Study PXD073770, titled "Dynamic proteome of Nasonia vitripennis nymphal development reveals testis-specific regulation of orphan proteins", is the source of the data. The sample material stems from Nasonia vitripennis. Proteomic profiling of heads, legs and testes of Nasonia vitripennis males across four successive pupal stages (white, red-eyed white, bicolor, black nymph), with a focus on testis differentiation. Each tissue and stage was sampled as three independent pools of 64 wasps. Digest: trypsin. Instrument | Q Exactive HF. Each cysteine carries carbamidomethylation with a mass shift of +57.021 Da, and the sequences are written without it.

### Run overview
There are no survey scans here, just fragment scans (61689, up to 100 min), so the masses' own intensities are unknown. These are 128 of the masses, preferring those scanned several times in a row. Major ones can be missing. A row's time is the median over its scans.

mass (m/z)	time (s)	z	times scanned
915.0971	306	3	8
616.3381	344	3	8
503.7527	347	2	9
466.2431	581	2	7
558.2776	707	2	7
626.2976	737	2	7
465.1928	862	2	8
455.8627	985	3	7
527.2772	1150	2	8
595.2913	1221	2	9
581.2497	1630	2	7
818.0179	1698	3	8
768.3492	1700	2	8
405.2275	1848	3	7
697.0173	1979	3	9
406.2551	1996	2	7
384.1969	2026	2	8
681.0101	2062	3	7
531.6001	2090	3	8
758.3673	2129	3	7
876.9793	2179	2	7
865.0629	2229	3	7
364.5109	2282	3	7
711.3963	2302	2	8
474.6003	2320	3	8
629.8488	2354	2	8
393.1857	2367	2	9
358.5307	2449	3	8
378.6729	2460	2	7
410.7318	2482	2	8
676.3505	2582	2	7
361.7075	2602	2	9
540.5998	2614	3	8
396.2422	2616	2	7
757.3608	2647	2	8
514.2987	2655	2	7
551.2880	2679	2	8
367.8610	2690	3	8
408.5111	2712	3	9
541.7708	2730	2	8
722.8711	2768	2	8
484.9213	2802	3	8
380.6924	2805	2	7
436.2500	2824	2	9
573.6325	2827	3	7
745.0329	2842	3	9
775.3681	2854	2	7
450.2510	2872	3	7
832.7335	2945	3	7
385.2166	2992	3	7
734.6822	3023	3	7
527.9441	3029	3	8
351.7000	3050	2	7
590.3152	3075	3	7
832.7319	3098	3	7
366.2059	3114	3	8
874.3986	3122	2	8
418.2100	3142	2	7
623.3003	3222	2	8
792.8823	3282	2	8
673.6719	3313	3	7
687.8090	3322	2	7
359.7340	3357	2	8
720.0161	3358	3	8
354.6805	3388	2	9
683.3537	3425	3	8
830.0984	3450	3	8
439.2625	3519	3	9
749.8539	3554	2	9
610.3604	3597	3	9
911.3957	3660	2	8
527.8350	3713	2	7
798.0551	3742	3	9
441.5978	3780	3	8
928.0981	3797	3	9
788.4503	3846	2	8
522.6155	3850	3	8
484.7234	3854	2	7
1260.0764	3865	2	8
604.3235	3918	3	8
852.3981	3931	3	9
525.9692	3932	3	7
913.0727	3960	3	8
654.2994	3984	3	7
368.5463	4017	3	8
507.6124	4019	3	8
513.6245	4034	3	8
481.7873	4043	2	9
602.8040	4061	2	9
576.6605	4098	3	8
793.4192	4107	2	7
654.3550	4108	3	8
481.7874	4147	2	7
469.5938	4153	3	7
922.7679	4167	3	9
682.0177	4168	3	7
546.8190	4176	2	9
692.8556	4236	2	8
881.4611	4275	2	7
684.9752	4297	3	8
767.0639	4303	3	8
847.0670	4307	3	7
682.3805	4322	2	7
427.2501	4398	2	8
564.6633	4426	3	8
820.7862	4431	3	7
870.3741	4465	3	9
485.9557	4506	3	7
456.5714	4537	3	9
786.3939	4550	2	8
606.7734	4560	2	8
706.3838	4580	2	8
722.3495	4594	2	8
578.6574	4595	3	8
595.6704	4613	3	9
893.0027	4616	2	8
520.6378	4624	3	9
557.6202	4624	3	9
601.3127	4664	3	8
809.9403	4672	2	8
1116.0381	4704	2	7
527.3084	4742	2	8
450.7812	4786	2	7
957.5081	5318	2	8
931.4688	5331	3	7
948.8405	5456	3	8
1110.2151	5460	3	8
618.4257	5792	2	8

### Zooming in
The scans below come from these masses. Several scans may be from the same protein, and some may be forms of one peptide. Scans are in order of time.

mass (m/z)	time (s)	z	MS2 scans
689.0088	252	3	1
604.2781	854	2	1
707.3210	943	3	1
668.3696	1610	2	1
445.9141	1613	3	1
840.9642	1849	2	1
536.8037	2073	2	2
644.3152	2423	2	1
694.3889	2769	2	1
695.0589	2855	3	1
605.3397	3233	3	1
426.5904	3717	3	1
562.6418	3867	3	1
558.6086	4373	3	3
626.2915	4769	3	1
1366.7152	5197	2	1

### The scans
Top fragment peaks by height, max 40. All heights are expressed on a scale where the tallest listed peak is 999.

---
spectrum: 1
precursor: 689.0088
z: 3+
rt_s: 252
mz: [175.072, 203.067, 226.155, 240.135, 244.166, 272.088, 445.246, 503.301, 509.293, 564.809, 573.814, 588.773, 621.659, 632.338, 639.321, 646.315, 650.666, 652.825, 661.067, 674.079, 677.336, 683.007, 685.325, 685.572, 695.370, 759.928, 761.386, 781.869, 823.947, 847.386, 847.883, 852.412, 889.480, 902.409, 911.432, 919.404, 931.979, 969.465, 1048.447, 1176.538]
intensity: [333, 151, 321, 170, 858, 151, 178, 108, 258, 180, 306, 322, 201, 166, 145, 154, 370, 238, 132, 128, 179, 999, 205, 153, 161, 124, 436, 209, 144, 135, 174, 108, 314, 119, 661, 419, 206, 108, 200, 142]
Leading candidate: NQKQNQFQDKSESMKPK (prob. 0.25)
From: Uncharacterized protein (A0A7M7GCH9), if the peptide is right
Peak assignments: 226.155 -> y2-H2O | 244.166 -> y2 | 503.301 -> y4 | 683.007 -> prec-H2O 3+ | 781.869 -> b13 2+ | 847.386 -> b14 2+ | 847.883 -> b14 2+ iso1 | 911.432 -> b15 2+

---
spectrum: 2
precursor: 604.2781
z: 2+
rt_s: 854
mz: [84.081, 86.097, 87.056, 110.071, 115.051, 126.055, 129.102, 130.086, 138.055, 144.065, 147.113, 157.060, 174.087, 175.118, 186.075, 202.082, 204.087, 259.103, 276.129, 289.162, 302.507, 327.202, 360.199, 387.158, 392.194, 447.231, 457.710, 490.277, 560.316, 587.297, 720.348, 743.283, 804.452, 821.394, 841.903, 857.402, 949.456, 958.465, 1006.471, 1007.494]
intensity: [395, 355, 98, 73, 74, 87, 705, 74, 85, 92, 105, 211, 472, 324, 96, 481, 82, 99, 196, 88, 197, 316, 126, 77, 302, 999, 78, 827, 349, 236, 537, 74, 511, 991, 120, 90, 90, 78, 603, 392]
Leading candidate: NSGQTCISANR (prob. 0.99)
From: Aldehyde dehydrogenase domain-containing protein (100117954, A0A7M7TBB3)
Peak assignments: 86.097 -> imm(L/I) | 87.056 -> a1 | 174.087 -> a2 | 175.118 -> y1 | 202.082 -> b2 | 259.103 -> b3 | 289.162 -> y2 | 360.199 -> y3 | 387.158 -> b4 | 447.231 -> y4 | 560.316 -> y5 | 720.348 -> y6 | 821.394 -> y7 | 949.456 -> y8 | 1006.471 -> y9

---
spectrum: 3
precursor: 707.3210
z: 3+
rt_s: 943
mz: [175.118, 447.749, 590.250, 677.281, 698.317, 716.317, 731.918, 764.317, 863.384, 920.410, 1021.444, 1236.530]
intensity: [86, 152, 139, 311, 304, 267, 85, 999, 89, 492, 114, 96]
Leading candidate: EATKGDNPATNTGVSSGNEDR (prob. 0.90)
From: Nuclear transcription factor Y subunit beta (100680201, A0A7M7LKL3)
Peak assignments: 175.118 -> y1 | 590.250 -> y5 | 677.281 -> y6 | 698.317 -> b7-H2O | 716.317 -> b7 | 764.317 -> y7 | 863.384 -> y8 | 920.410 -> y9 | 1021.444 -> y10 | 1236.530 -> y12

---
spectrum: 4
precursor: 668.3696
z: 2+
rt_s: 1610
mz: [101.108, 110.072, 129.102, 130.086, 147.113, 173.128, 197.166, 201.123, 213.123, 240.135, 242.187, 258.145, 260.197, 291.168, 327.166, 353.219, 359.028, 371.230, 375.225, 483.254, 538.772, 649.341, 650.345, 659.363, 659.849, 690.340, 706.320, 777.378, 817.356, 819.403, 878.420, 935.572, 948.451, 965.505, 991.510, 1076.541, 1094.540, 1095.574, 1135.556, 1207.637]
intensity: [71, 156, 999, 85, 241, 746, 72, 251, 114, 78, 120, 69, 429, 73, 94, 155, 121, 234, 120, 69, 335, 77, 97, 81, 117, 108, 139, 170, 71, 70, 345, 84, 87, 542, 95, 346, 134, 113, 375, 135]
Leading candidate: KLEPDQHLDIK (prob. 0.99)
From: DZF domain-containing protein (100123746, A0A7M7G9T6)
Peak assignments: 101.108 -> a1 | 110.072 -> imm(H) | 129.102 -> y1-H2O | 130.086 -> y1-NH3 | 147.113 -> y1 | 242.187 -> b2 | 260.197 -> y2 | 353.219 -> b3-H2O | 371.230 -> b3 | 375.225 -> y3 | 483.254 -> y8 2+ | 538.772 -> b9 2+ | 659.363 -> prec-H2O 2+ | 659.849 -> prec-NH3 2+ | 706.320 -> PDQHLD internal | 965.505 -> y8 | 1076.541 -> b9 | 1094.540 -> y9 | 1207.637 -> y10
Probable second peptide in the scan: TVGSITSGDQVSGK (2+), giving 201.123 -> b2 | 258.145 -> b3 | 291.168 -> y3 | 690.340 -> y7 | 777.378 -> y8 | 878.420 -> y9 | 991.510 -> y10 | 1135.556 -> y12

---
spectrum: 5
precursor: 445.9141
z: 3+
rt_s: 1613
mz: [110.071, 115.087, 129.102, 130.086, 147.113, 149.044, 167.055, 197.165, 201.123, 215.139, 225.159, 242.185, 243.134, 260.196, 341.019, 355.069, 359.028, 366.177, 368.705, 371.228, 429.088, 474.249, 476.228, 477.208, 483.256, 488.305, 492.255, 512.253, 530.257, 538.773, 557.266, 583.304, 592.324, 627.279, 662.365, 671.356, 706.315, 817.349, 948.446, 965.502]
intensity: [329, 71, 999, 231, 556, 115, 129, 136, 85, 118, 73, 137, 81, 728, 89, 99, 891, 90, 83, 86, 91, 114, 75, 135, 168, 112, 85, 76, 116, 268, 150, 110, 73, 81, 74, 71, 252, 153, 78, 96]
Same neutral mass as scan 4, in a different charge state and at about the same time. Shared peaks include that scan's b2, b3, b9 2+, y1, y2, y8 and y8 2+.
Leading candidate: KLEPDQHLDIK (prob. 0.99)
From: DZF domain-containing protein (100123746, A0A7M7G9T6)
Peak assignments: 110.071 -> imm(H) | 129.102 -> y1-H2O | 130.086 -> y1-NH3 | 147.113 -> y1 | 215.139 -> LE-CO internal | 225.159 -> b2-NH3 | 242.185 -> b2 | 243.134 -> LE internal | 260.196 -> y2 | 366.177 -> HLD internal | 368.705 -> y6-NH3 2+ | 371.228 -> b3 | 474.249 -> y8-H2O 2+ | 483.256 -> y8 2+ | 488.305 -> y4 | 530.257 -> b9-NH3 2+ | 538.773 -> b9 2+ | 583.304 -> b5 | 706.315 -> PDQHLD internal | 965.502 -> y8

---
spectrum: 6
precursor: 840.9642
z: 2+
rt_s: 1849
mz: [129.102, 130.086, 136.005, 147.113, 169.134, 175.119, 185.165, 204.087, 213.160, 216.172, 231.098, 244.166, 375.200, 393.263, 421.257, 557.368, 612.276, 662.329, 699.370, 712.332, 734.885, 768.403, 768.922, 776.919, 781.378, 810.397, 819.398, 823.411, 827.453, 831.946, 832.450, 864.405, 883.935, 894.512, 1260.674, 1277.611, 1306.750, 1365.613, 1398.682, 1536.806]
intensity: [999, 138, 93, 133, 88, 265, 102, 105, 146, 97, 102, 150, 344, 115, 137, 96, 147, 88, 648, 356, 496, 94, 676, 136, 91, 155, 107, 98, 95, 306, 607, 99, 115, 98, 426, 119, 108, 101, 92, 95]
Leading candidate: VLAHGGYRPLLEGGNK (prob. 0.90)
From: DZF domain-containing protein (100123746, A0A7M7G9T6)
Peak assignments: 129.102 -> y1-H2O | 130.086 -> y1-NH3 | 147.113 -> y1 | 185.165 -> a2 | 213.160 -> b2 | 375.200 -> y4 | 393.263 -> a4 | 421.257 -> b4 | 699.370 -> y13 2+ | 734.885 -> y14 2+ | 827.453 -> y8 | 831.946 -> prec-H2O 2+ | 832.450 -> prec-NH3 2+ | 1260.674 -> y12 | 1306.750 -> b12

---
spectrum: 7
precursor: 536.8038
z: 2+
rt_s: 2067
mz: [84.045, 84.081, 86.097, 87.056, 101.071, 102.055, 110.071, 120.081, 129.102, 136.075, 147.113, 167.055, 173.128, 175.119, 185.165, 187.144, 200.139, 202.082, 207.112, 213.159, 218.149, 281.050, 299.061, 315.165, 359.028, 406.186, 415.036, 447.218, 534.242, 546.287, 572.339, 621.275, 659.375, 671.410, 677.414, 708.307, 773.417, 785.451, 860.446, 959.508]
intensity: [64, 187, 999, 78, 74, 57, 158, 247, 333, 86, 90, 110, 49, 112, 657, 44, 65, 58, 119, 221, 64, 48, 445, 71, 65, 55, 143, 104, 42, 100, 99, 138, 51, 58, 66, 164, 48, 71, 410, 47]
Leading candidate: IVSNLVNDAK (prob. 0.99)
From: Aldehyde dehydrogenase domain-containing protein (100117954, A0A7M7TBB3)
Peak assignments: 84.081 -> imm(K-NH3) | 86.097 -> imm(L/I) | 87.056 -> imm(N) | 129.102 -> y1-H2O | 147.113 -> y1 | 185.165 -> a2 | 200.139 -> y2-H2O | 202.082 -> SN internal | 213.159 -> b2 | 218.149 -> y2 | 315.165 -> y3-H2O | 447.218 -> y4 | 546.287 -> y5 | 659.375 -> y6 | 773.417 -> y7 | 860.446 -> y8 | 959.508 -> y9

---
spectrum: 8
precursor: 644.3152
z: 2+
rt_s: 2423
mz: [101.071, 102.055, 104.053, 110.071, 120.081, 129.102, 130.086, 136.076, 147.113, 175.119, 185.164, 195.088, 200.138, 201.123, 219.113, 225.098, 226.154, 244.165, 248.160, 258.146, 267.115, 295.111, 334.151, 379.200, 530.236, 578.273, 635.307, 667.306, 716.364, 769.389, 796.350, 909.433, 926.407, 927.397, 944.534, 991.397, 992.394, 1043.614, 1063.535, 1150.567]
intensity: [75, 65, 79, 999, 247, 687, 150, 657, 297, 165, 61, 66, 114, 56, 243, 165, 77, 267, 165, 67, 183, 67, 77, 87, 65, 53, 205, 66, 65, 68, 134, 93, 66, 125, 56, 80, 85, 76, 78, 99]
Leading candidate: HSEELAEIMTK (prob. 0.99)
From: Aldehyde dehydrogenase domain-containing protein (100117954, A0A7M7TBB3)
Peak assignments: 102.055 -> imm(E) | 104.053 -> imm(M) | 110.071 -> imm(H) | 129.102 -> y1-H2O | 130.086 -> y1-NH3 | 147.113 -> y1 | 225.098 -> b2 | 248.160 -> y2 | 334.151 -> b6 2+ | 379.200 -> y3 | 635.307 -> prec-H2O 2+ | 667.306 -> b6 | 796.350 -> b7 | 909.433 -> b8 | 1063.535 -> y9 | 1150.567 -> y10

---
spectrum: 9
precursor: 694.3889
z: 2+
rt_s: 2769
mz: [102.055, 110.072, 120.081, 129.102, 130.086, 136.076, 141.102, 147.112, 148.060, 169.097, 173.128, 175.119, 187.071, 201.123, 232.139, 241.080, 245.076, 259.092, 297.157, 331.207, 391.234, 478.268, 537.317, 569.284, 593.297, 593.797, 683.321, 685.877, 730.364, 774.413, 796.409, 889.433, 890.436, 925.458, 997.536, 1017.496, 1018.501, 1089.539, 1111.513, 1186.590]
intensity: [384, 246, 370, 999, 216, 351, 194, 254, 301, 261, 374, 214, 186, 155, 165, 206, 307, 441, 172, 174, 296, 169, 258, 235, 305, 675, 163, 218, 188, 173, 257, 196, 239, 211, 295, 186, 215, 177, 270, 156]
Leading candidate: RINGEVLQSPFK (prob. 0.90)
From: Aldehyde dehydrogenase domain-containing protein (100117954, A0A7M7TBB3)
Peak assignments: 102.055 -> imm(E) | 120.081 -> imm(F) | 129.102 -> y1-H2O | 130.086 -> y1-NH3 | 147.112 -> y1 | 391.234 -> y3 | 478.268 -> y4 | 685.877 -> prec-NH3 2+ | 997.536 -> b9
Probable second peptide in the scan: SLPAQDSLQDVGR (2+), giving 175.119 -> y1 | 201.123 -> b2 | 232.139 -> y2 | 331.207 -> y3 | 774.413 -> y7 | 889.433 -> y8 | 1017.496 -> y9

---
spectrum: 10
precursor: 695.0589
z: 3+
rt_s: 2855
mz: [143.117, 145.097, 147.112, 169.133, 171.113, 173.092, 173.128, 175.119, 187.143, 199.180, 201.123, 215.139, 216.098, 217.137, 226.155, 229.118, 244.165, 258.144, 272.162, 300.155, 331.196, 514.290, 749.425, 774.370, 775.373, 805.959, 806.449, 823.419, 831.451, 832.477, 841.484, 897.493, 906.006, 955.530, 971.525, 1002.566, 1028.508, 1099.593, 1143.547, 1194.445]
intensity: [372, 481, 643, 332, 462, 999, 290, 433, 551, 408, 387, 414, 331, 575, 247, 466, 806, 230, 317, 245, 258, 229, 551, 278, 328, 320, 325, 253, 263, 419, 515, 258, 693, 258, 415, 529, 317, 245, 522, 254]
Leading candidate: TAVEALGNKVQTDLKAQAPK via the M+1 peak (prob. 0.90)
From: DZF domain-containing protein (100123746, A0A7M7G9T6)
Peak assignments: 143.117 -> AV-CO internal | 145.097 -> a2 | 147.112 -> y1 | 171.113 -> AV internal | 173.092 -> b2 | 201.123 -> VE-CO internal | 226.155 -> y2-H2O | 229.118 -> VE internal | 244.165 -> y2 | 272.162 -> b3 | 300.155 -> AVE internal | 514.290 -> y5 | 749.425 -> y14 2+ | 805.959 -> y15 2+ | 832.477 -> y16-H2O 2+ | 841.484 -> y16 2+ | 897.493 -> y17-NH3 2+ | 906.006 -> y17 2+ | 955.530 -> y18 2+ | 1099.593 -> y10

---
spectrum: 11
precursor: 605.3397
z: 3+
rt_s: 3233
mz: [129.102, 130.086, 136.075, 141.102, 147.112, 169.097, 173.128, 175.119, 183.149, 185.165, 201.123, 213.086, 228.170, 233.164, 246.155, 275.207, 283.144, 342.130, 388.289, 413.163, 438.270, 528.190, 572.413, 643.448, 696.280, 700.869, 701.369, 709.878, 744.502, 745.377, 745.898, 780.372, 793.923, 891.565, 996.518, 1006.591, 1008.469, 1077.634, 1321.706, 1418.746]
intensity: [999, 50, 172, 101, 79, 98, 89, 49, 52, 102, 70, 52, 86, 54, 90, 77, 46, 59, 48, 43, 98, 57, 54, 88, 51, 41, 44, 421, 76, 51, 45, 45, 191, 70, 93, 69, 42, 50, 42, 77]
Leading candidate: VKPAPDEADFTAALLKK (prob. 0.99)
From: DZF domain-containing protein (100123746, A0A7M7G9T6)
Peak assignments: 129.102 -> y1-H2O | 130.086 -> y1-NH3 | 147.112 -> y1 | 228.170 -> b2 | 275.207 -> y2 | 342.130 -> PDE internal | 388.289 -> y3 | 413.163 -> APDE internal | 528.190 -> PDEAD internal | 572.413 -> y5 | 643.448 -> y6 | 700.869 -> y13-H2O 2+ | 701.369 -> y13-NH3 2+ | 709.878 -> y13 2+ | 744.502 -> y7 | 793.923 -> y15 2+ | 891.565 -> y8 | 1006.591 -> y9 | 1077.634 -> y10 | 1321.706 -> y12 | 1418.746 -> y13

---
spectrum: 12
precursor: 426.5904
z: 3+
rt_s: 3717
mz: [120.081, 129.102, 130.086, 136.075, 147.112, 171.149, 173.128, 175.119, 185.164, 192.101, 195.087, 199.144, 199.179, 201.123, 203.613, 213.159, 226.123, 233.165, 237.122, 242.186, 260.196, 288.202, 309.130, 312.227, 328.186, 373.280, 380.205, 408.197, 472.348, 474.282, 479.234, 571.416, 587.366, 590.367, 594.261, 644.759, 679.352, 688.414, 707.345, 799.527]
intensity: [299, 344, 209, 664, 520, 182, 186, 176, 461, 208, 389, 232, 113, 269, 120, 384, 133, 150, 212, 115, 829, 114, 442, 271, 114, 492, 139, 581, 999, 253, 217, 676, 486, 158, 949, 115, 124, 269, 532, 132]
Leading candidate: GHNVADIVVILK (prob. 0.99)
From: DZF domain-containing protein (100123746, A0A7M7G9T6)
Peak assignments: 129.102 -> y1-H2O | 130.086 -> y1-NH3 | 147.112 -> y1 | 171.149 -> VV-CO internal | 185.164 -> IV-CO internal | 195.087 -> b2 | 199.144 -> VV internal | 213.159 -> IV internal | 242.186 -> y2-H2O | 260.196 -> y2 | 309.130 -> b3 | 312.227 -> IVV internal | 328.186 -> DIV internal | 373.280 -> y3 | 380.205 -> a4 | 408.197 -> b4 | 472.348 -> y4 | 479.234 -> b5 | 571.416 -> y5 | 594.261 -> b6 | 679.352 -> a7 | 707.345 -> b7 | 799.527 -> y7

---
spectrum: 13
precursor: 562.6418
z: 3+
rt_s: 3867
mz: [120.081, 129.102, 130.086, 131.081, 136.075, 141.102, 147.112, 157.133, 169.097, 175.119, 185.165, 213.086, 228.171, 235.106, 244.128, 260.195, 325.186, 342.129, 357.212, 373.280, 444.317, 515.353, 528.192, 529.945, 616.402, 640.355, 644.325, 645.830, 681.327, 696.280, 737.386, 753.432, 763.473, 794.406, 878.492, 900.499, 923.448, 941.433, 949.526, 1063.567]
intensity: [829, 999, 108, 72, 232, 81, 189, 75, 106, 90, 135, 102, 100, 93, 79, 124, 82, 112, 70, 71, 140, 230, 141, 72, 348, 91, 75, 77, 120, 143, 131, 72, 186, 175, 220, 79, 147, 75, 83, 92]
Relative to scan 11, the neutral mass is about 128.09 Da lighter. Recurring here: that scan's b2 and y1. Moved by the same mass: scan 11's y3 to 260.195 (y2 here), y5 to 444.317 (y4 here), y6 to 515.353 (y5 here), y7 to 616.402 (y6 here), y8 to 763.473 (y7 here).
Leading candidate: VKPAPDEADFTAALLK (prob. 0.99)
From: DZF domain-containing protein (100123746, A0A7M7G9T6)
Peak assignments: 120.081 -> imm(F) | 129.102 -> y1-H2O | 130.086 -> y1-NH3 | 141.102 -> PA-CO internal | 147.112 -> y1 | 169.097 -> PA internal | 213.086 -> PD internal | 228.171 -> b2 | 244.128 -> TAA internal | 260.195 -> y2 | 342.129 -> PDE internal | 357.212 -> TAAL internal | 373.280 -> y3 | 444.317 -> y4 | 515.353 -> y5 | 528.192 -> PDEAD internal | 616.402 -> y6 | 645.830 -> y12 2+ | 737.386 -> b7 | 763.473 -> y7 | 878.492 -> y8 | 923.448 -> b9 | 949.526 -> y9

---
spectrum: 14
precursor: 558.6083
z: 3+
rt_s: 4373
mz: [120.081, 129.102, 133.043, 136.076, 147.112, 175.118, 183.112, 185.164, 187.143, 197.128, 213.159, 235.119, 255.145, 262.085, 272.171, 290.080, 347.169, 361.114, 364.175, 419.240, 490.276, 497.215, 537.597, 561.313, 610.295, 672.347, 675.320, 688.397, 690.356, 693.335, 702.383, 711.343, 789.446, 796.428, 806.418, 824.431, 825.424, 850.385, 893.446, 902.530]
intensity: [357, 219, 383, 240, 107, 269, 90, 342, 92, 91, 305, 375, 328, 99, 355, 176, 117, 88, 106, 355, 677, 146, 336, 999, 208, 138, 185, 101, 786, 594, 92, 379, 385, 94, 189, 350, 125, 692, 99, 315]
Leading candidate: HPFDLTLCEAAFPR (prob. 0.99)
From: DZF domain-containing protein (100123746, A0A7M7G9T6)
Peak assignments: 120.081 -> imm(F) | 133.043 -> imm(C(cam)) | 175.118 -> y1 | 235.119 -> b2 | 255.145 -> y2-NH3 | 262.085 -> CE-CO internal | 272.171 -> y2 | 290.080 -> CE internal | 347.169 -> b6-H2O 2+ | 364.175 -> b3-H2O | 419.240 -> y3 | 490.276 -> y4 | 497.215 -> b4 | 561.313 -> y5 | 610.295 -> b5 | 672.347 -> y6-H2O | 690.356 -> y6 | 693.335 -> b6-H2O | 711.343 -> b6 | 796.428 -> a7 | 806.418 -> b7-H2O | 824.431 -> b7 | 850.385 -> y7

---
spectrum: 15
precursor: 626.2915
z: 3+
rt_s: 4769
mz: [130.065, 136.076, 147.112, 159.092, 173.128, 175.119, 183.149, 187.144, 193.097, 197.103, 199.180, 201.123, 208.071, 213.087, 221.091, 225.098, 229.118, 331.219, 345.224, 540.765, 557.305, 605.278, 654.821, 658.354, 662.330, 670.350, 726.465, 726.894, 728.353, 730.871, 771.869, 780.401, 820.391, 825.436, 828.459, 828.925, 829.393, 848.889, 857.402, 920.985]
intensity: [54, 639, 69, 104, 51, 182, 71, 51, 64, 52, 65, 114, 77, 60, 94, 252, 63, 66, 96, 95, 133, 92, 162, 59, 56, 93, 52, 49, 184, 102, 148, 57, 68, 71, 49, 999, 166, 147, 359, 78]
Leading candidate: YGNSFVEWFSEEARR (prob. 0.99)
From: Aldehyde dehydrogenase domain-containing protein (100117954, A0A7M7TBB3)
Peak assignments: 136.076 -> imm(Y) | 159.092 -> imm(W) | 175.119 -> y1 | 193.097 -> a2 | 201.123 -> VE-CO internal | 221.091 -> b2 | 229.118 -> VE internal | 331.219 -> y2 | 540.765 -> y8 2+ | 654.821 -> y10 2+ | 728.353 -> y11 2+ | 771.869 -> y12 2+ | 848.889 -> y14-NH3 2+ | 857.402 -> y14 2+

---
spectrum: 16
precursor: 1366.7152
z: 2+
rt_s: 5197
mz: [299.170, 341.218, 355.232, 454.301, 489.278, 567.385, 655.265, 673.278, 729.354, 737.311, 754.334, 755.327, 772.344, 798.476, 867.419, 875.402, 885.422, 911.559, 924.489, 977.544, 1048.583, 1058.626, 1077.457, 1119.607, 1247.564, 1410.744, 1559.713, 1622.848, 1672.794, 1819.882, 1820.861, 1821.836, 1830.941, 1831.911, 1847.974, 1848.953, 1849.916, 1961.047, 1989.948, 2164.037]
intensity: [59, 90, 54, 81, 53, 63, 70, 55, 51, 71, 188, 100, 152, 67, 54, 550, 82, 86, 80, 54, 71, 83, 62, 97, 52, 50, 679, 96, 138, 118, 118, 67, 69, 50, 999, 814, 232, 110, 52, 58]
Leading candidate: VLQLLSSGLFLPGSAGISDPCEGGSIR via the M+2 peak (prob. 0.90)
From: DZF domain-containing protein (100123746, A0A7M7G9T6)
Peak assignments: 341.218 -> b3 | 355.232 -> LQL internal | 454.301 -> b4 | 489.278 -> y5 | 567.385 -> b5 | 798.476 -> b8 | 875.402 -> y8 | 911.559 -> b9 | 1058.626 -> b10 | 1077.457 -> y10 | 1247.564 -> y12 | 1559.713 -> y16 | 1672.794 -> y17 | 1819.882 -> y18 | 1989.948 -> y20 | 2164.037 -> y22

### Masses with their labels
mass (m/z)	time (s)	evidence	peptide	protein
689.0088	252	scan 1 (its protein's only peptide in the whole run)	NQKQNQFQDKSESMKPK (only a guess)	Uncharacterized protein (A0A7M7GCH9), if the peptide is right (rests on one peptide)
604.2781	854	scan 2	NSGQTCISANR	Aldehyde dehydrogenase domain-containing protein (A0A7M7TBB3)
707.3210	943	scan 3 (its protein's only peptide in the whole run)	EATKGDNPATNTGVSSGNEDR	Nuclear transcription factor Y subunit beta (A0A7M7LKL3) (rests on one peptide)
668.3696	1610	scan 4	KLEPDQHLDIK	DZF domain-containing protein (A0A7M7G9T6)
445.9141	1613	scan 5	KLEPDQHLDIK	DZF domain-containing protein (A0A7M7G9T6)
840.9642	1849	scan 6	VLAHGGYRPLLEGGNK	DZF domain-containing protein (A0A7M7G9T6)
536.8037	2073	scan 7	IVSNLVNDAK	Aldehyde dehydrogenase domain-containing protein (A0A7M7TBB3)
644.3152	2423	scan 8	HSEELAEIMTK	Aldehyde dehydrogenase domain-containing protein (A0A7M7TBB3)
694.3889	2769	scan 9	RINGEVLQSPFK	Aldehyde dehydrogenase domain-containing protein (A0A7M7TBB3)
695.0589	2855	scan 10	TAVEALGNKVQTDLKAQAPK via the M+1 peak	DZF domain-containing protein (A0A7M7G9T6)
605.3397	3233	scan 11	VKPAPDEADFTAALLKK	DZF domain-containing protein (A0A7M7G9T6)
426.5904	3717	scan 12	GHNVADIVVILK	DZF domain-containing protein (A0A7M7G9T6)
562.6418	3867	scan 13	VKPAPDEADFTAALLK	DZF domain-containing protein (A0A7M7G9T6)
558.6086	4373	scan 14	HPFDLTLCEAAFPR	DZF domain-containing protein (A0A7M7G9T6)
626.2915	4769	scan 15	YGNSFVEWFSEEARR	Aldehyde dehydrogenase domain-containing protein (A0A7M7TBB3)
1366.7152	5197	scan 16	VLQLLSSGLFLPGSAGISDPCEGGSIR via the M+2 peak	DZF domain-containing protein (A0A7M7G9T6)

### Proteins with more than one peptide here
- Scans 2, 7, 8, 9 and 15: 5 peptides of Aldehyde dehydrogenase domain-containing protein (100117954, A0A7M7TBB3). These scans cover residues 103-113, 128-153, 304-314 and 360-369 of its 507 residues.
- Scans 4, 5, 6, 10, 11, 12, 13, 14 and 16: 8 peptides of DZF domain-containing protein (100123746, A0A7M7G9T6). These scans cover residues 33-63, 120-131, 137-156, 190-200, 275-301 and 324-339 of its 384 residues.